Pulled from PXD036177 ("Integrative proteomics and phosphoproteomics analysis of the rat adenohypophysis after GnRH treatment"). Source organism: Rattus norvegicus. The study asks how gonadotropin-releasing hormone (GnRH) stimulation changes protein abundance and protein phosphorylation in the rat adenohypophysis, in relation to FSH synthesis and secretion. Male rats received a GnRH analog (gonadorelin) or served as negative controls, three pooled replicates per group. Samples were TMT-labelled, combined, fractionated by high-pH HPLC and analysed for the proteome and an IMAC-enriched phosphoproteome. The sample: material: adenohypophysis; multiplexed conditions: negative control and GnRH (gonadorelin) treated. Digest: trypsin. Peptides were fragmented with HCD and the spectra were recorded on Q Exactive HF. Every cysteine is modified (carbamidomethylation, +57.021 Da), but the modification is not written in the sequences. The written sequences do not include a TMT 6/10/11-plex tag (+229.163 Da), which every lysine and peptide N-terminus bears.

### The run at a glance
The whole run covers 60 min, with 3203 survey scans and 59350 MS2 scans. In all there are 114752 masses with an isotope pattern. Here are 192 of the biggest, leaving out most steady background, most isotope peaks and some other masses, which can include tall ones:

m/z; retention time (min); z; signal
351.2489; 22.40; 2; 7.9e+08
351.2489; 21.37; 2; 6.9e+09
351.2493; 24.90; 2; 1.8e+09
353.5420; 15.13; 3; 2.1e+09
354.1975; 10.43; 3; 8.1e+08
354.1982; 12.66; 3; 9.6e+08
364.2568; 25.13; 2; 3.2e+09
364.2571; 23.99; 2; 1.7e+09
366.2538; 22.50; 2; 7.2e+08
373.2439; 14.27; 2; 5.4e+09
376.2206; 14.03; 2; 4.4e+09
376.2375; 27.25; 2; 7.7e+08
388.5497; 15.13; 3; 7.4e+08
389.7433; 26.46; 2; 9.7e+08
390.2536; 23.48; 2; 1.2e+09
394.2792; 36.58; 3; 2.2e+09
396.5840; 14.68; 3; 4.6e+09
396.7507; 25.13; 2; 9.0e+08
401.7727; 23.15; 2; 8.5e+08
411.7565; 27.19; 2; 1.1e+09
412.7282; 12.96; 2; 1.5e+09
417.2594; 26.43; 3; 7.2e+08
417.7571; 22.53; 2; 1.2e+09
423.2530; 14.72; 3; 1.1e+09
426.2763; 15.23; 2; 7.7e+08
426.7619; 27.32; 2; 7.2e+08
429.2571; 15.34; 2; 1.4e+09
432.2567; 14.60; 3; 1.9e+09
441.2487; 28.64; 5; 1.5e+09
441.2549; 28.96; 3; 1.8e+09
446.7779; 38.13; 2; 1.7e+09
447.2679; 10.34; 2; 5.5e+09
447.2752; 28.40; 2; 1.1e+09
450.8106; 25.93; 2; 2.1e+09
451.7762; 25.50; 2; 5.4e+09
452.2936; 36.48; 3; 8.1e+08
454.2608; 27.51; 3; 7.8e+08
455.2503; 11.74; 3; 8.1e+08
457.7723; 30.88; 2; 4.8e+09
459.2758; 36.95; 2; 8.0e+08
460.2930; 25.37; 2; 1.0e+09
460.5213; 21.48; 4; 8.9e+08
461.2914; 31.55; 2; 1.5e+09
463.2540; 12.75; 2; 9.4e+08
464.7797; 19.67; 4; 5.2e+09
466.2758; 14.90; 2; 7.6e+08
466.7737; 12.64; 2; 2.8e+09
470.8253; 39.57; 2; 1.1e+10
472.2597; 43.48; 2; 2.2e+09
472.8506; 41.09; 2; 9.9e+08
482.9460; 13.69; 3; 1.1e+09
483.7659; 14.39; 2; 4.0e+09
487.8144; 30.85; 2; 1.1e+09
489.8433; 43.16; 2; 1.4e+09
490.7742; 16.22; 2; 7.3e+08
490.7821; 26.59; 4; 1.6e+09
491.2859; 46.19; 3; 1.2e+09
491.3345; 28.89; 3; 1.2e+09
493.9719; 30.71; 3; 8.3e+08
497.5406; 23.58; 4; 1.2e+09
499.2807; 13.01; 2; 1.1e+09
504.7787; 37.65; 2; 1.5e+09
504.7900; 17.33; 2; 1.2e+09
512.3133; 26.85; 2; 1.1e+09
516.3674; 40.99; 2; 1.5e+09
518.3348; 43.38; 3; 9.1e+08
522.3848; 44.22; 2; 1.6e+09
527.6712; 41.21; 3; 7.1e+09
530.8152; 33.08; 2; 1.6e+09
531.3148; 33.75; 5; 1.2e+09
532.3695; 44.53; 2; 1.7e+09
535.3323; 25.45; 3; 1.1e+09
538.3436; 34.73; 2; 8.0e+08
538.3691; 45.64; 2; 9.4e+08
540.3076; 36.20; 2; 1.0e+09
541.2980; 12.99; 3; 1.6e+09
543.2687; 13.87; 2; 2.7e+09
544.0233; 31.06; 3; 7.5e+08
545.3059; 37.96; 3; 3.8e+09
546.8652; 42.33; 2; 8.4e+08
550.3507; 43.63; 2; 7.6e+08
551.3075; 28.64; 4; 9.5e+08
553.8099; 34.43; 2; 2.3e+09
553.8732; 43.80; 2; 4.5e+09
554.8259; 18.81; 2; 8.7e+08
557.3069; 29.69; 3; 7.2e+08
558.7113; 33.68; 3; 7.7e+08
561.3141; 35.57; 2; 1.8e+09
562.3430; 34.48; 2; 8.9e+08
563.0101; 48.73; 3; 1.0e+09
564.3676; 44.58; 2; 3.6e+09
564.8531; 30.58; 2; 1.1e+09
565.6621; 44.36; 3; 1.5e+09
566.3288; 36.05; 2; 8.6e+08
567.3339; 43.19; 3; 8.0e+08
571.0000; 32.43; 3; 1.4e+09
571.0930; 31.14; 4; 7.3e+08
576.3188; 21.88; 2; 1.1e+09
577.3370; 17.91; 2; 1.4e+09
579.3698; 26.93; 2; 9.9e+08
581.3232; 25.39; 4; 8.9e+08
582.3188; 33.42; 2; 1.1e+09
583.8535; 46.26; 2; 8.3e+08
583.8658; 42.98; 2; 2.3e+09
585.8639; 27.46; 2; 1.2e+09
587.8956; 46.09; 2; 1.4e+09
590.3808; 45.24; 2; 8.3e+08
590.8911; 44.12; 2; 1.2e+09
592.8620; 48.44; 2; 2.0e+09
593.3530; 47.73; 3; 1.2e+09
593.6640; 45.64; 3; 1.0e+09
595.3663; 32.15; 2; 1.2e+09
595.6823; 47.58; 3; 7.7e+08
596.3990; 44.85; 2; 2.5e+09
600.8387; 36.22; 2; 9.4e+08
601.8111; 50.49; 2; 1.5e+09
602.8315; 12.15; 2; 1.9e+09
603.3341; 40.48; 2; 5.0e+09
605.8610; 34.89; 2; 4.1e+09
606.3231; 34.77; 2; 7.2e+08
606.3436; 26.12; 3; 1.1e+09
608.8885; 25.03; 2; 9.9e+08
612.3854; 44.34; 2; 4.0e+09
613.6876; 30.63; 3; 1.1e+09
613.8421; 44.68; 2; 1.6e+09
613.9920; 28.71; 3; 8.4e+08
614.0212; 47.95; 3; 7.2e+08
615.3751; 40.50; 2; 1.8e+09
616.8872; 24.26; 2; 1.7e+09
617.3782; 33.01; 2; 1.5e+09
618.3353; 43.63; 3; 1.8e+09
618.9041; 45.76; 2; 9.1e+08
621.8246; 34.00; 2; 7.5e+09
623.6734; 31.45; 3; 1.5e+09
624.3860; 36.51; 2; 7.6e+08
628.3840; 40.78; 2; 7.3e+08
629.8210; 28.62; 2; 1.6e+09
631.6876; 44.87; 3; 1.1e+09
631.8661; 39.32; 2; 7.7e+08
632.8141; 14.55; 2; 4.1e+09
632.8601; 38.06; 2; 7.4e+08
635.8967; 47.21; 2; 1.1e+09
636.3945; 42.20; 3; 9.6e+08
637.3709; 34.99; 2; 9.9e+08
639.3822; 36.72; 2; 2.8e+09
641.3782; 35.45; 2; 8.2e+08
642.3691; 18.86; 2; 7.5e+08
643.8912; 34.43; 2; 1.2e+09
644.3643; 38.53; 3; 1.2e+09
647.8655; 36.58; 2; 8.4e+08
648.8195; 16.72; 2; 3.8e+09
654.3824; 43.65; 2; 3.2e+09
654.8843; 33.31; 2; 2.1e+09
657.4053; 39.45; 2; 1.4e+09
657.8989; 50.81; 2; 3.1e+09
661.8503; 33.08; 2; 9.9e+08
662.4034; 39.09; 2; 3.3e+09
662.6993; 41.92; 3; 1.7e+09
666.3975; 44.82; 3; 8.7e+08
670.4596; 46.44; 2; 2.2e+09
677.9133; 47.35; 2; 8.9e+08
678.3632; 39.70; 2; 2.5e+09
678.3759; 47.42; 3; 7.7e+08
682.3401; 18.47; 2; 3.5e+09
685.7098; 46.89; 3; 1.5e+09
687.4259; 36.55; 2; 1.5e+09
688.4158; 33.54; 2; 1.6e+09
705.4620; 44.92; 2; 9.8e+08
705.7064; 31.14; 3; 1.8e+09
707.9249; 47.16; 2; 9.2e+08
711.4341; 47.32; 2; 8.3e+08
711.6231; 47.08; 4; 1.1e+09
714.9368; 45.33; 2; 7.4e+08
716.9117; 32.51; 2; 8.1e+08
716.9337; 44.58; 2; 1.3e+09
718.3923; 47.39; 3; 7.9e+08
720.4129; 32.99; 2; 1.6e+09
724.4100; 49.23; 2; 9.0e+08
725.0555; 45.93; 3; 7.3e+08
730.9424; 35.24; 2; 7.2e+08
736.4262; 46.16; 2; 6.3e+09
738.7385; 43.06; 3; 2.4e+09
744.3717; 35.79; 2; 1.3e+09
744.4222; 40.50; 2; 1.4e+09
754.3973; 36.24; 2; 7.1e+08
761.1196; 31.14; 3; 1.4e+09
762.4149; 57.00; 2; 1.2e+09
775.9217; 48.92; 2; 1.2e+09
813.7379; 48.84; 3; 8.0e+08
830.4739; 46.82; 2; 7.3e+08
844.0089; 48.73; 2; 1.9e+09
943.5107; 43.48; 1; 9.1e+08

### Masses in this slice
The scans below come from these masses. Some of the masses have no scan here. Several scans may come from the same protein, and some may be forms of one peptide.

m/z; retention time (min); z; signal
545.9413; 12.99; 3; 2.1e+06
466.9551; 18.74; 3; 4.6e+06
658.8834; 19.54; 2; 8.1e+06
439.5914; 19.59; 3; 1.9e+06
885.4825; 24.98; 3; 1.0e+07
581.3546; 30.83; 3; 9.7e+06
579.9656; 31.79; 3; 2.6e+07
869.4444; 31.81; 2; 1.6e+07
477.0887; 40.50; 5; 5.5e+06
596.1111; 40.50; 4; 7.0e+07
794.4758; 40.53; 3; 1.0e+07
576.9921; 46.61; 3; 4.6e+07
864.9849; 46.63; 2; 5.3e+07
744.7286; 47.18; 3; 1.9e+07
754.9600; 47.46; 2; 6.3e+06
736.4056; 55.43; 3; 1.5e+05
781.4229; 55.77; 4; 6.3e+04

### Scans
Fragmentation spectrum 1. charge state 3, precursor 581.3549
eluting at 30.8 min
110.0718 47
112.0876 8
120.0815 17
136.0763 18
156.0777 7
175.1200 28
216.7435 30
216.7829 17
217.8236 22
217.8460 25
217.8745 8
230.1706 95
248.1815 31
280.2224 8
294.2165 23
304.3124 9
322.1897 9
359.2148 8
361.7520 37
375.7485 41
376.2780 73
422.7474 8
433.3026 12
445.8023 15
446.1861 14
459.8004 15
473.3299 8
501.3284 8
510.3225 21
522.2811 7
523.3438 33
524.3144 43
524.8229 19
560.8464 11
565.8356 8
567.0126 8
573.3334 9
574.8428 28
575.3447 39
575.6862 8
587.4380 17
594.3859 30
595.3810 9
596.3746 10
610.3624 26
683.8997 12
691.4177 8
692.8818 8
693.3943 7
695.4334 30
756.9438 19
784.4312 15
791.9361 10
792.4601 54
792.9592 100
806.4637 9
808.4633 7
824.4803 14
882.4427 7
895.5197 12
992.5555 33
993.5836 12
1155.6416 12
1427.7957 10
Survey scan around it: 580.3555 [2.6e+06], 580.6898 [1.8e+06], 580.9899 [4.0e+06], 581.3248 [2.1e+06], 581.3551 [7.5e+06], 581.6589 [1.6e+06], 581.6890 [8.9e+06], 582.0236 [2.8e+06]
Candidate: KYPAETAFK
Estimated probability: 0.99
Fragment assignments: 376.28: y1, 523.34: y2, 594.39: y3, 695.43: y4, 824.48: y5, 895.52: y6, 992.56: y7, 1155.64: y8, 587.44: b1, 294.22: b1 2+, 375.75: b2 2+, 459.80: b4 2+, 524.31: b5 2+, 574.84: b6 2+, 610.36: b7 2+, 683.90: b8 2+, 806.46: y5-H2O, 565.84: b6-H2O 2+, 575.34: precursor-H2O 3+, 575.69: precursor-NH3 3+, 120.08: imm. F, 136.08: imm. Y, 230.17: tag ion

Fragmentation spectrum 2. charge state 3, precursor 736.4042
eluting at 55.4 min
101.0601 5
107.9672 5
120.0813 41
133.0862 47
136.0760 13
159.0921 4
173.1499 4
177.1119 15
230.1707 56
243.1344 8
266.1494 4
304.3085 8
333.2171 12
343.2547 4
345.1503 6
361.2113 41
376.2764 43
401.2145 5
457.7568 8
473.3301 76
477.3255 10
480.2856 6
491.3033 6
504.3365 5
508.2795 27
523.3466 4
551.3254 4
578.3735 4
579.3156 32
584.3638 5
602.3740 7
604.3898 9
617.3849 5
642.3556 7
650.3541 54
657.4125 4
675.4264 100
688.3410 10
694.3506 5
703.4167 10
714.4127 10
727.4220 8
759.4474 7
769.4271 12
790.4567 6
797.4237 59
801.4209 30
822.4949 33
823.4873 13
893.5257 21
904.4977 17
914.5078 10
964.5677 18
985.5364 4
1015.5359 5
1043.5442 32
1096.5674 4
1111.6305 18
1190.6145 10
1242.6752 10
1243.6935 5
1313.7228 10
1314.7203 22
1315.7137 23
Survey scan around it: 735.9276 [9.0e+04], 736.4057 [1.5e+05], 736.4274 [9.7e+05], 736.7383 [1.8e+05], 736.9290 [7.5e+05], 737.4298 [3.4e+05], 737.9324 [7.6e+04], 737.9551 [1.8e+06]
Candidate: DVDELLEFINSTEPK
Estimated probability: 0.99
Fragment assignments: 376.28: y1, 473.33: y2, 602.37: y3, 703.42: y4, 790.46: y5, 904.50: y6, 688.34: b4, 801.42: b5, 914.51: b6, 1043.54: b7, 1190.61: b8, 584.36: y3-H2O, 120.08: imm. F, 230.17: tag ion
Further peaks fit a co-eluting peptide: MFAAFPTTK, charge 2, m/z 736.43; its peaks: 477.33: y2, 508.28: b2, 578.37: y3, 579.32: b3, 650.35: b4, 675.43: y4, 797.42: b5, 822.49: y5, 964.57: y7, 1096.57: b8

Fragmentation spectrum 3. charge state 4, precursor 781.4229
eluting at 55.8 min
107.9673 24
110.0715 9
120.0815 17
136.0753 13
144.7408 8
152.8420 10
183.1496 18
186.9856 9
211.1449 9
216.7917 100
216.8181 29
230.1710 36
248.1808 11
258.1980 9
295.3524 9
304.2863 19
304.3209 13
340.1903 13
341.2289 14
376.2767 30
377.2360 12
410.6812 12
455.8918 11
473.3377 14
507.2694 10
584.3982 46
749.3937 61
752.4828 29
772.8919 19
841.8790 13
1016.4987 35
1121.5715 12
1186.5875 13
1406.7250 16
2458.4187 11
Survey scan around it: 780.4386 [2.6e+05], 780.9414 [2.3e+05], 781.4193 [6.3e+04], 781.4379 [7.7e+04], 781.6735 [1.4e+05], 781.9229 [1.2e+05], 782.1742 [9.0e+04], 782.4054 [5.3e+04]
Candidate: not identified

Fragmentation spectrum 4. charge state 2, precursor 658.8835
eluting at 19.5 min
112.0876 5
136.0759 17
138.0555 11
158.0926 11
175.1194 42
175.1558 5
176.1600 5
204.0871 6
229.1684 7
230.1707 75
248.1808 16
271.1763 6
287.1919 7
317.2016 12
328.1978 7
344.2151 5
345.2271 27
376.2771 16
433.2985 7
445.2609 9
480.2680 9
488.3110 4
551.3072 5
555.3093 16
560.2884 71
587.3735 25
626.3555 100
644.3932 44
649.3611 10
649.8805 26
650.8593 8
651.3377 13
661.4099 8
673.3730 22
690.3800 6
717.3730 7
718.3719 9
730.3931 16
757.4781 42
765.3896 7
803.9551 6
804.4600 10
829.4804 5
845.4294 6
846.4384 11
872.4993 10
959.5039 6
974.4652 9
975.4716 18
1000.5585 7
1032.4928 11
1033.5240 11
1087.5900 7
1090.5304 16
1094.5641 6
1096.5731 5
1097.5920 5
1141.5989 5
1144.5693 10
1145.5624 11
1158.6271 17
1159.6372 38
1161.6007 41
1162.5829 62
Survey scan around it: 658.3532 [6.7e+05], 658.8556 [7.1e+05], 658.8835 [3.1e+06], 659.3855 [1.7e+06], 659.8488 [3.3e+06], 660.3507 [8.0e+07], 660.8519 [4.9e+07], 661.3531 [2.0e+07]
Candidate: SQDIGPGGK
Estimated probability: 0.99
Fragment assignments: 376.28: y1, 433.30: y2, 587.37: y4, 644.39: y5, 757.48: y6, 872.50: y7, 1000.56: y8, 317.20: b1, 445.26: b2, 560.29: b3, 673.37: b4, 730.39: b5, 649.88: precursor-H2O 2+, 230.17: tag ion

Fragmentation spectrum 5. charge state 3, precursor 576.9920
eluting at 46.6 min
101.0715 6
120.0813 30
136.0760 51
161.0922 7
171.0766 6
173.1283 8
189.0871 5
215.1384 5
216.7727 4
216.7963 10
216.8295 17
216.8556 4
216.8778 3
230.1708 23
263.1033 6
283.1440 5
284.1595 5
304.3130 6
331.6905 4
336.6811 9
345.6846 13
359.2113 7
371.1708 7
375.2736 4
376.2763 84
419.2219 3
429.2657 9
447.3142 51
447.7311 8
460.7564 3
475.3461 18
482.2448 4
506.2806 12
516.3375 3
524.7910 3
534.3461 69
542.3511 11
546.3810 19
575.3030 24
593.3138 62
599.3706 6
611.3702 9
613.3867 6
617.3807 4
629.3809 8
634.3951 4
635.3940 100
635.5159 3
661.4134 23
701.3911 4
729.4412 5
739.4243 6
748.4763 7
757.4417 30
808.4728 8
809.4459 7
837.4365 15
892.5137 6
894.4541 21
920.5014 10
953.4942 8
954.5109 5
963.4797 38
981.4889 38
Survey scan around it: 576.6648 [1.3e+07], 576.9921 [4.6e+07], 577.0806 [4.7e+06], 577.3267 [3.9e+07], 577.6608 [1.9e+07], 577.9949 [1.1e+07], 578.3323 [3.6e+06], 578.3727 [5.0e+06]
Candidate: EFSPFGSITSAK
Estimated probability: 0.99
Fragment assignments: 376.28: y1, 447.31: y2, 534.35: y3, 635.39: y4, 748.48: y5, 359.21: b1, 506.28: b2, 593.31: b3, 837.44: b5, 894.45: b6, 981.49: b7, 516.34: y3-H2O, 617.38: y4-H2O, 575.30: b3-H2O, 963.48: b7-H2O, 809.45: a5, 953.49: a7, 161.09: int. TS-CO, 171.08: int. TS-H2O, 189.09: int. TS, 215.14: int. IT, 120.08: imm. F, 230.17: tag ion

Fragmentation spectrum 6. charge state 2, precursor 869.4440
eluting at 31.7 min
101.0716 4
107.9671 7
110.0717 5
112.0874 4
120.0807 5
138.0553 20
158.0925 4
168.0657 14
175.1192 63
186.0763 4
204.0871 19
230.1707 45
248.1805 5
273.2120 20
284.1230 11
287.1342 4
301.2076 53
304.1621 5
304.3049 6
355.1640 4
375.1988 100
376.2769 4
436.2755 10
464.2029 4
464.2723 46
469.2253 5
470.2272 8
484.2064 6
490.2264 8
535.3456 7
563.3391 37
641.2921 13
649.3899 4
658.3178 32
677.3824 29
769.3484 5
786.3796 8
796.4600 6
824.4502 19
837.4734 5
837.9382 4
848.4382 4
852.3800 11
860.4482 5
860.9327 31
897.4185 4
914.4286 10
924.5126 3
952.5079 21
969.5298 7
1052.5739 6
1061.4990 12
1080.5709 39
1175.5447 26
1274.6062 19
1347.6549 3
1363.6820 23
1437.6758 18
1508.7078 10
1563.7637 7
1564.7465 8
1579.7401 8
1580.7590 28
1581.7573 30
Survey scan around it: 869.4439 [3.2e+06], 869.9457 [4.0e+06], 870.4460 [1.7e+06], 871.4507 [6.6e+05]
Candidate: AYVNFQQPADAER
Estimated probability: 0.99
Fragment assignments: 175.12: y1, 304.16: y2, 375.20: y3, 490.23: y4, 658.32: y6, 786.38: y7, 914.43: y8, 1061.50: y9, 1175.54: y10, 1274.61: y11, 1437.68: y12, 301.21: b1, 464.27: b2, 563.34: b3, 677.38: b4, 824.45: b5, 952.51: b6, 1080.57: b7, 1363.68: b10, 1563.76: b12, 158.09: y1-NH3, 287.13: y2-NH3, 641.29: y6-NH3, 769.35: y7-NH3, 273.21: a1, 436.28: a2, 535.35: a3, 649.39: a4, 796.46: a5, 924.51: a6, 1052.57: a7, 860.93: precursor-NH3 2+, 284.12: int. PAD, 355.16: int. PADA, 484.21: int. PADAE, 101.07: imm. Q, 112.09: imm. R-NH3, 120.08: imm. F, 230.17: tag ion

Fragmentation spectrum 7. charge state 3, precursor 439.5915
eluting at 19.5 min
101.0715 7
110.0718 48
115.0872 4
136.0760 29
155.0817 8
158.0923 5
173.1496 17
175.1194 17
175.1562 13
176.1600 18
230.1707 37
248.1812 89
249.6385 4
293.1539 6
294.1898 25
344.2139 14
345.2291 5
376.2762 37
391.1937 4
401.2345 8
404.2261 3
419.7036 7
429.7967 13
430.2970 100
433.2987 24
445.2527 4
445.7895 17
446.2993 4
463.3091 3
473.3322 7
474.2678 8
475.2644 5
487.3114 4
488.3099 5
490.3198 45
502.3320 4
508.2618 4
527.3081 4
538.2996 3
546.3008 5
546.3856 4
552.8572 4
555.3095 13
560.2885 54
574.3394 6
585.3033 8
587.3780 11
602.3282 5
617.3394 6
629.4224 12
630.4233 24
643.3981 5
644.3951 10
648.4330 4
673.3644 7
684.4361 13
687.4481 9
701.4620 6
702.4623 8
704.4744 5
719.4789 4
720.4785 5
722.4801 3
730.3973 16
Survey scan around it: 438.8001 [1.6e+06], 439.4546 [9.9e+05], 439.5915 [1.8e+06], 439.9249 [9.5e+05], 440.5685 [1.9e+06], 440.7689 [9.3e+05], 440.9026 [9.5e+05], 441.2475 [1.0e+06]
The same neutral mass as scan 4, at another charge and at about the same time. The peaks in common include that scan's b3, b5, y1, y2, y4 and y5.
Candidate: SQDIGPGGK
Estimated probability: 0.99
Fragment assignments: 376.28: y1, 433.30: y2, 490.32: y3, 587.38: y4, 294.19: y4 2+, 644.40: y5, 560.29: b3, 730.40: b5, 101.07: imm. Q, 230.17: tag ion

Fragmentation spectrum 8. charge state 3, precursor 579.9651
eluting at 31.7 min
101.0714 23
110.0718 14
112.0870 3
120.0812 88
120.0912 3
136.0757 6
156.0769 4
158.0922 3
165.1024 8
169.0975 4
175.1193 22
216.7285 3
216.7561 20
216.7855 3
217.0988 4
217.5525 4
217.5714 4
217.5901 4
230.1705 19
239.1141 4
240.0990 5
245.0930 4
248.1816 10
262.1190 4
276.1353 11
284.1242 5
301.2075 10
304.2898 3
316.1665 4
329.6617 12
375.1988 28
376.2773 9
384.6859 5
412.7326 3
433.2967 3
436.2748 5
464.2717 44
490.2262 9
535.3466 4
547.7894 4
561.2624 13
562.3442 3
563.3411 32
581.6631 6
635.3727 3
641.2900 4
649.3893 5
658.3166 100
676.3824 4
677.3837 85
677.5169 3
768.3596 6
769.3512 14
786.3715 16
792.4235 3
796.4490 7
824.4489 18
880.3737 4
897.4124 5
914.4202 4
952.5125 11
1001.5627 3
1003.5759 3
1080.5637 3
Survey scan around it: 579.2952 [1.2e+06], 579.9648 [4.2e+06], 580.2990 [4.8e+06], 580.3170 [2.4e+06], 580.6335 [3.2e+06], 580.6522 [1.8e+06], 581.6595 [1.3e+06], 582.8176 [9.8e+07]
Same neutral mass as scan 6, at another charge and at about the same time. Shared peaks include scan 6's b5, b6, b7, y1, y3, y4, y6 and y7.
Candidate: AYVNFQQPADAER
Estimated probability: 0.99
Fragment assignments: 175.12: y1, 375.20: y3, 490.23: y4, 561.26: y5, 658.32: y6, 329.66: y6 2+, 786.37: y7, 301.21: b1, 464.27: b2, 563.34: b3, 677.38: b4, 824.45: b5, 952.51: b6, 1080.56: b7, 158.09: y1-NH3, 641.29: y6-NH3, 768.36: y7-H2O, 769.35: y7-NH3, 384.69: y7-H2O 2+, 897.41: y8-NH3, 436.27: a2, 535.35: a3, 649.39: a4, 169.10: int. PA, 262.12: int. NF, 276.14: int. FQ, 284.12: int. PAD, 101.07: imm. Q, 112.09: imm. R-NH3, 120.08: imm. F, 136.08: imm. Y, 230.17: tag ion

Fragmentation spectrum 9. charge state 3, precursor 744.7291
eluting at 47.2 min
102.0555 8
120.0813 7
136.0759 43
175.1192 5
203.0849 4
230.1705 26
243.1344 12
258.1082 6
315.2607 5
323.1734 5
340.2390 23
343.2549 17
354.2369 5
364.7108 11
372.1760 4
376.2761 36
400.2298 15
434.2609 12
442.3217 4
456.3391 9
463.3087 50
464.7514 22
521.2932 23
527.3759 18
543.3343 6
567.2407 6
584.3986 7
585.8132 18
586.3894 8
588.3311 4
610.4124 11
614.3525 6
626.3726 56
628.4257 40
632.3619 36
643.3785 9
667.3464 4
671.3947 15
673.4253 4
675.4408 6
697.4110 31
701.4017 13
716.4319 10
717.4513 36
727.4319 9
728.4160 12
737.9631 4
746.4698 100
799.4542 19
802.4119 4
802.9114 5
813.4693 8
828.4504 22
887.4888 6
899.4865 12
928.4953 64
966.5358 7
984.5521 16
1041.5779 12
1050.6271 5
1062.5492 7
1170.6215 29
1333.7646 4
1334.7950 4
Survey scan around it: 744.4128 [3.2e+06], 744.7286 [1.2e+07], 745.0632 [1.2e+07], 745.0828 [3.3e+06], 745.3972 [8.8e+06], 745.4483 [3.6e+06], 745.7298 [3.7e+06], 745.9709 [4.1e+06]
Candidate: AELQGAEIEYAMAYSK
Estimated probability: 0.99
Fragment assignments: 376.28: y1, 463.31: y2, 626.37: y3, 697.41: y4, 828.45: y5, 899.49: y6, 1062.55: y7, 543.33: b3, 671.39: b4, 728.42: b5, 799.45: b6, 928.50: b7, 1041.58: b8, 1170.62: b9, 258.11: int. GAE, 372.18: int. EIE, 102.06: imm. E, 136.08: imm. Y, 230.17: tag ion

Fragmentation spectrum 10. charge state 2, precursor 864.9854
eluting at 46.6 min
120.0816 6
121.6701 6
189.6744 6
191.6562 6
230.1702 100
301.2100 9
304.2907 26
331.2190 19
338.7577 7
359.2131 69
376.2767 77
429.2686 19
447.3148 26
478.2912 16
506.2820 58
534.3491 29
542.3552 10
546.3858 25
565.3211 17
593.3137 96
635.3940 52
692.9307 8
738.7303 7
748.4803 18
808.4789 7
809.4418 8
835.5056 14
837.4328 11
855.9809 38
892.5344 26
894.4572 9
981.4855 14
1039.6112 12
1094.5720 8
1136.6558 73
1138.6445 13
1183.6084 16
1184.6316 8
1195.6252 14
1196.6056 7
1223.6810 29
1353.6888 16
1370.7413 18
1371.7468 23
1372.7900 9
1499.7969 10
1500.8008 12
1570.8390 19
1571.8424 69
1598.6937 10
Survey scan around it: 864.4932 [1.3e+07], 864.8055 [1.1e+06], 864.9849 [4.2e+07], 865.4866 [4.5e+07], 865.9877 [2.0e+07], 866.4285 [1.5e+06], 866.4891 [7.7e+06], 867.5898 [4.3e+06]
Same neutral mass as scan 5, in a different charge state and at about the same time. Recurring here: that scan's b5, b6, b7, y1, y2, y3, y4 and y5.
Candidate: EFSPFGSITSAK
Estimated probability: 0.99
Fragment assignments: 376.28: y1, 447.31: y2, 534.35: y3, 635.39: y4, 748.48: y5, 835.51: y6, 892.53: y7, 1039.61: y8, 1136.66: y9, 1223.68: y10, 1370.74: y11, 359.21: b1, 506.28: b2, 593.31: b3, 837.43: b5, 894.46: b6, 981.49: b7, 1094.57: b8, 1195.63: b9, 1353.69: b11, 331.22: a1, 478.29: a2, 565.32: a3, 809.44: a5, 855.98: precursor-H2O 2+, 120.08: imm. F, 230.17: tag ion, 1371.75: y11 13C

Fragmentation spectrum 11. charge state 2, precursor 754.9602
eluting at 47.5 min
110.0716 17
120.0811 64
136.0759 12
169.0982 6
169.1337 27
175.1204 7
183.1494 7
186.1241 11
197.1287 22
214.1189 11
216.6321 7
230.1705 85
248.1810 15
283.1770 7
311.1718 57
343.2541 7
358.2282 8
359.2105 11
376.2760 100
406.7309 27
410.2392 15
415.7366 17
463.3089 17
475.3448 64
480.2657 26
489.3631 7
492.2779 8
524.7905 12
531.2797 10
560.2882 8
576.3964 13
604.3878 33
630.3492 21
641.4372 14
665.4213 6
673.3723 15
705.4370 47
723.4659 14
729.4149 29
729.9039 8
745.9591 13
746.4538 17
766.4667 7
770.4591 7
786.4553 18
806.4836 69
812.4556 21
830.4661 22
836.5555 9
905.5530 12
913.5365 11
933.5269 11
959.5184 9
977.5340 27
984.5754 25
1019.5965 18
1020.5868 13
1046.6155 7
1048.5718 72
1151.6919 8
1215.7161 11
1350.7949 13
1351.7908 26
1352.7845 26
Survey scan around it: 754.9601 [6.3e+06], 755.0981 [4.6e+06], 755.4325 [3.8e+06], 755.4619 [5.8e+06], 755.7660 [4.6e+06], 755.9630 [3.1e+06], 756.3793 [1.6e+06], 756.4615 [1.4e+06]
Candidate: ENSLLFLSK
Estimated probability: 0.99
Fragment assignments: 376.28: y1, 463.31: y2, 576.40: y3, 723.47: y4, 836.56: y5, 359.21: b1, 560.29: b3, 673.37: b4, 786.46: b5, 933.53: b6, 1046.62: b7, 705.44: y4-H2O, 745.96: precursor-H2O 2+, 746.45: precursor-NH3 2+, 120.08: imm. F, 230.17: tag ion

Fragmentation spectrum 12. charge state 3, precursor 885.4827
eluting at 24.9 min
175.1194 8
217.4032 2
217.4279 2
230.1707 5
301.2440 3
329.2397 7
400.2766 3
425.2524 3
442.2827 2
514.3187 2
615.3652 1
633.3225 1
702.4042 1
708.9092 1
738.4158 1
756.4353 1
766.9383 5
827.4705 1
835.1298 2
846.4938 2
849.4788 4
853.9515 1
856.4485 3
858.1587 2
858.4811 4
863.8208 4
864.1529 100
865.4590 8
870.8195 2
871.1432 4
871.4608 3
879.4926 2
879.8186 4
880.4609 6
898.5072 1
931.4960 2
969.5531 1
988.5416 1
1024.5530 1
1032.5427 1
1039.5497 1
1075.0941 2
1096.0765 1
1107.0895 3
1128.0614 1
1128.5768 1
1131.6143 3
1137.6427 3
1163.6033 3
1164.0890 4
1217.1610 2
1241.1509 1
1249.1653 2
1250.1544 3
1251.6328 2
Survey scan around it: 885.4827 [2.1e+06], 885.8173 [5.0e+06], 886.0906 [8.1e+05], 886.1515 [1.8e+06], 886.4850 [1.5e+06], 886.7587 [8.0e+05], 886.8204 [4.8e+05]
Candidate: VANTSTQTMGPR[+14.0157]PAAAATAATPAVR
Estimated probability: 0.30
Fragment assignments: 175.12: y1, 442.28: y4, 1128.06: y23 2+, 329.24: b1, 400.28: b2, 514.32: b3, 615.37: b4, 702.40: b5, 931.50: b7, 1032.54: b8, 1163.60: b9, 1107.09: b21 2+, 425.25: y4-NH3, 708.91: y15-H2O 2+, 853.95: y18-NH3 2+, 301.24: a1, 879.49: precursor-H2O 3+, 879.82: precursor-NH3 3+, 230.17: tag ion

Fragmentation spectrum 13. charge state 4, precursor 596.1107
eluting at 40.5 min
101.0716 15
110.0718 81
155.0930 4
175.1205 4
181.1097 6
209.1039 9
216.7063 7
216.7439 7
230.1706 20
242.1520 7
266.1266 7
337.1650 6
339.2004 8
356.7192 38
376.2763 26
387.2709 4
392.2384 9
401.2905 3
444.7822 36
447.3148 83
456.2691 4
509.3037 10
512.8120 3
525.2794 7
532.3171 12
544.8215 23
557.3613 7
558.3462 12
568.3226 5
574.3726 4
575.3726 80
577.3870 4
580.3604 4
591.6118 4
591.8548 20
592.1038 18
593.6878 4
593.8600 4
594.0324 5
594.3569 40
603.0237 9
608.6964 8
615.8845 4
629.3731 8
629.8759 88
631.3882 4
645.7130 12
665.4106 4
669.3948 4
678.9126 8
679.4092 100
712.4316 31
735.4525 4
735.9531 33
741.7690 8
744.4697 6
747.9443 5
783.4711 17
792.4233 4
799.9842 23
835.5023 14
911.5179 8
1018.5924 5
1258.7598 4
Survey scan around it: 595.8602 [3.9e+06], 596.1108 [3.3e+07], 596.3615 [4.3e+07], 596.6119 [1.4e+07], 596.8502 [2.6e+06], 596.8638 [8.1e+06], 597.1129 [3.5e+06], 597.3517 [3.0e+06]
Candidate: SKVDEAVAVLQAHQAK
Estimated probability: 0.99
Fragment assignments: 376.28: y1, 447.31: y2, 575.37: y3, 712.43: y4, 356.72: y4 2+, 783.47: y5, 392.24: y5 2+, 456.27: y6 2+, 512.81: y7 2+, 387.27: b3 2+, 444.78: b4 2+, 509.30: b5 2+, 544.82: b6 2+, 594.36: b7 2+, 1258.76: b8, 629.88: b8 2+, 679.41: b9 2+, 735.95: b10 2+, 799.98: b11 2+, 835.50: b12 2+, 603.02: b13 3+, 645.71: b14 3+, 669.39: b15 3+, 557.36: y3-H2O, 558.35: y3-NH3, 591.61: precursor-H2O 4+, 591.85: precursor-NH3 4+, 181.11: int. AH-CO, 209.10: int. AH, 242.15: int. LQ, 266.13: int. HQ, 337.17: int. QAH, 101.07: imm. Q, 110.07: imm. H, 230.17: tag ion, 592.10: precursor-NH3 4+ 13C

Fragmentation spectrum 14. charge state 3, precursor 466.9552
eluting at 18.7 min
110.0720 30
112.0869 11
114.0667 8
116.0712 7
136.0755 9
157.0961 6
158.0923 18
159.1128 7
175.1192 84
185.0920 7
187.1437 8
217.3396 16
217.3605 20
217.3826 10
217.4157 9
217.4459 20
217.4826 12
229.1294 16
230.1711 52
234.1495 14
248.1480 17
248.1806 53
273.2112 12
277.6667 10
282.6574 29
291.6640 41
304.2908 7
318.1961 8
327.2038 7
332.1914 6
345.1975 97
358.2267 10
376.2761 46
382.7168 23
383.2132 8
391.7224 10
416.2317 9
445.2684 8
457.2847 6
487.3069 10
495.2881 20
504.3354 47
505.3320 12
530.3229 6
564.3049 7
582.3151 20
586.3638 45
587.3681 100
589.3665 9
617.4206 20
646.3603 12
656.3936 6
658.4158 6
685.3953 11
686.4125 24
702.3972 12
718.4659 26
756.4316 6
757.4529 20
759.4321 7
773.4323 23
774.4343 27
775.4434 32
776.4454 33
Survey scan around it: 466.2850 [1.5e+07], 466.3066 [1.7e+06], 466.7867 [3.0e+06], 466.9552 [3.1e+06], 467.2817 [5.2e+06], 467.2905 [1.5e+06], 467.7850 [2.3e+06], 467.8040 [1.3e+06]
Candidate: QHSVTLQK
Estimated probability: 0.99
Fragment assignments: 376.28: y1, 504.34: y2, 617.42: y3, 718.47: y4, 358.23: b1, 495.29: b2, 248.15: b2 2+, 582.32: b3, 291.66: b3 2+, 391.72: b5 2+, 487.31: y2-NH3, 564.30: b3-H2O, 282.66: b3-H2O 2+, 332.19: b4-H2O 2+, 382.72: b5-H2O 2+, 383.21: b5-NH3 2+, 110.07: imm. H, 230.17: tag ion

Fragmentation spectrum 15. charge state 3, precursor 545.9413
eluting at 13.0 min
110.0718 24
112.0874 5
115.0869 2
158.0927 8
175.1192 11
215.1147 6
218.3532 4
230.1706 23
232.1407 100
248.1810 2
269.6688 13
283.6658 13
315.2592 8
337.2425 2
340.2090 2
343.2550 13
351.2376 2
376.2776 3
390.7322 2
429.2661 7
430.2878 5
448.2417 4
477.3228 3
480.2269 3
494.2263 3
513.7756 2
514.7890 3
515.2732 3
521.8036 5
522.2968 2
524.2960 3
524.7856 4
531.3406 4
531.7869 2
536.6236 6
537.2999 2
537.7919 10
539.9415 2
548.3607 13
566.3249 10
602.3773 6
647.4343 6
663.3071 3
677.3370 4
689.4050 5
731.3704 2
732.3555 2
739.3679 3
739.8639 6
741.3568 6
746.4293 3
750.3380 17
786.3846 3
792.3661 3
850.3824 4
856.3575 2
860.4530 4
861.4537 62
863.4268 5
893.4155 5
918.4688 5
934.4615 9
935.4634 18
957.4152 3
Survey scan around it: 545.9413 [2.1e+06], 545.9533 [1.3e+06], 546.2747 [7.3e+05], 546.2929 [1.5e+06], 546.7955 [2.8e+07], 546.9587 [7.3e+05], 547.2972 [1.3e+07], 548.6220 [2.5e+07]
Candidate: no confident match

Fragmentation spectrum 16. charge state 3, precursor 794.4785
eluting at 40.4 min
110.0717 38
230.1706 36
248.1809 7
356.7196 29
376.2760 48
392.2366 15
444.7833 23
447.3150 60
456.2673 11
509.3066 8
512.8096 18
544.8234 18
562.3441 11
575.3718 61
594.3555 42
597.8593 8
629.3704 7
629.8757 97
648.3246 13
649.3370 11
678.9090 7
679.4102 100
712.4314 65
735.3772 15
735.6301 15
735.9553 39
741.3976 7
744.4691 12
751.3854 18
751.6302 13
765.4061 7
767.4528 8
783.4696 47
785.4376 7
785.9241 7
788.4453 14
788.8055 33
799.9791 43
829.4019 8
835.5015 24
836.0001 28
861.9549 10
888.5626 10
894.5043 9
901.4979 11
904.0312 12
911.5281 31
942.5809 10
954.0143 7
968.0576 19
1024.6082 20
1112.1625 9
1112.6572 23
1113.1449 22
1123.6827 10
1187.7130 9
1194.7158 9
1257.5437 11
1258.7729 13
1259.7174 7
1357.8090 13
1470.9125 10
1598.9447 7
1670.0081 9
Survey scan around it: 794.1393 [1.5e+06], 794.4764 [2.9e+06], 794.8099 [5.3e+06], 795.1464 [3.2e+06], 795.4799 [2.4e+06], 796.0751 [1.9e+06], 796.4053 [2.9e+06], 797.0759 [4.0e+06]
The same neutral mass as scan 13, in a different charge state and at about the same time. Shared peaks include that scan's y2, y3, y4, y4 2+, y5, y5 2+, y6 2+ and y7 2+.
Candidate: SKVDEAVAVLQAHQAK
Estimated probability: 0.99
Fragment assignments: 376.28: y1, 447.32: y2, 575.37: y3, 712.43: y4, 356.72: y4 2+, 783.47: y5, 392.24: y5 2+, 911.53: y6, 456.27: y6 2+, 1024.61: y7, 512.81: y7 2+, 1123.68: y8, 562.34: y8 2+, 1194.72: y9, 597.86: y9 2+, 888.56: b4, 444.78: b4 2+, 509.31: b5 2+, 544.82: b6 2+, 1187.71: b7, 594.36: b7 2+, 629.88: b8 2+, 1357.81: b9, 679.41: b9 2+, 1470.91: b10, 735.96: b10 2+, 1598.94: b11, 799.98: b11 2+, 1670.01: b12, 835.50: b12 2+, 904.03: b13 2+, 968.06: b14 2+, 894.50: y6-NH3, 788.81: precursor-NH3 3+, 110.07: imm. H, 230.17: tag ion, 836.00: b12 2+ 13C

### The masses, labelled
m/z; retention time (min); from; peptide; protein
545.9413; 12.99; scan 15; unknown; -
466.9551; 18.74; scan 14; QHSVTLQK; Bod1l1
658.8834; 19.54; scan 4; SQDIGPGGK; Mydgf
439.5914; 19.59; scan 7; SQDIGPGGK; Mydgf
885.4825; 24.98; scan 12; VANTSTQTMGPR[+14.0157]PAAAATAATPAVR (only a guess); Pabpc1, if the peptide is right
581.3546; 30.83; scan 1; KYPAETAFK; Bod1l1
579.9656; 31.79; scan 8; AYVNFQQPADAER; Pabpc1
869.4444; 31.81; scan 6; AYVNFQQPADAER; Pabpc1
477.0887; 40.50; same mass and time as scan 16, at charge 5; SKVDEAVAVLQAHQAK; Pabpc1
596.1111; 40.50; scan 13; SKVDEAVAVLQAHQAK; Pabpc1
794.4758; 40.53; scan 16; SKVDEAVAVLQAHQAK; Pabpc1
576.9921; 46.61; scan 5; EFSPFGSITSAK; a variant or close relative of Pabpc1
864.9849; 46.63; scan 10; EFSPFGSITSAK; a variant or close relative of Pabpc1
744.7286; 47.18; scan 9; AELQGAEIEYAMAYSK; Mydgf
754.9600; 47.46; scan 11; ENSLLFLSK; Bod1l1
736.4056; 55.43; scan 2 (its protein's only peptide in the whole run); DVDELLEFINSTEPK; Fam193b (rests on one peptide)
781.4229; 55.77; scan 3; unknown; -

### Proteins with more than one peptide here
- Scans 1, 11 and 14: 3 peptides of Biorientation of chromosomes in cell division 1-like 1 (Bod1l1, M0RC54). These scans cover residues 295-303, 853-860 and 2822-2830 of its 3039 residues.
- Scans 4, 7 and 9: 2 peptides of Myeloid-derived growth factor (Mydgf, A0A8I5ZTQ0). These scans cover residues 45-53 and 103-118 of its 166 residues.
- Scans 5, 6, 8, 10, 13 and 16: 3 peptides of Polyadenylate-binding protein 1 (Pabpc1, Q9EPH8) or of its close relatives. Scan 12 may belong here too.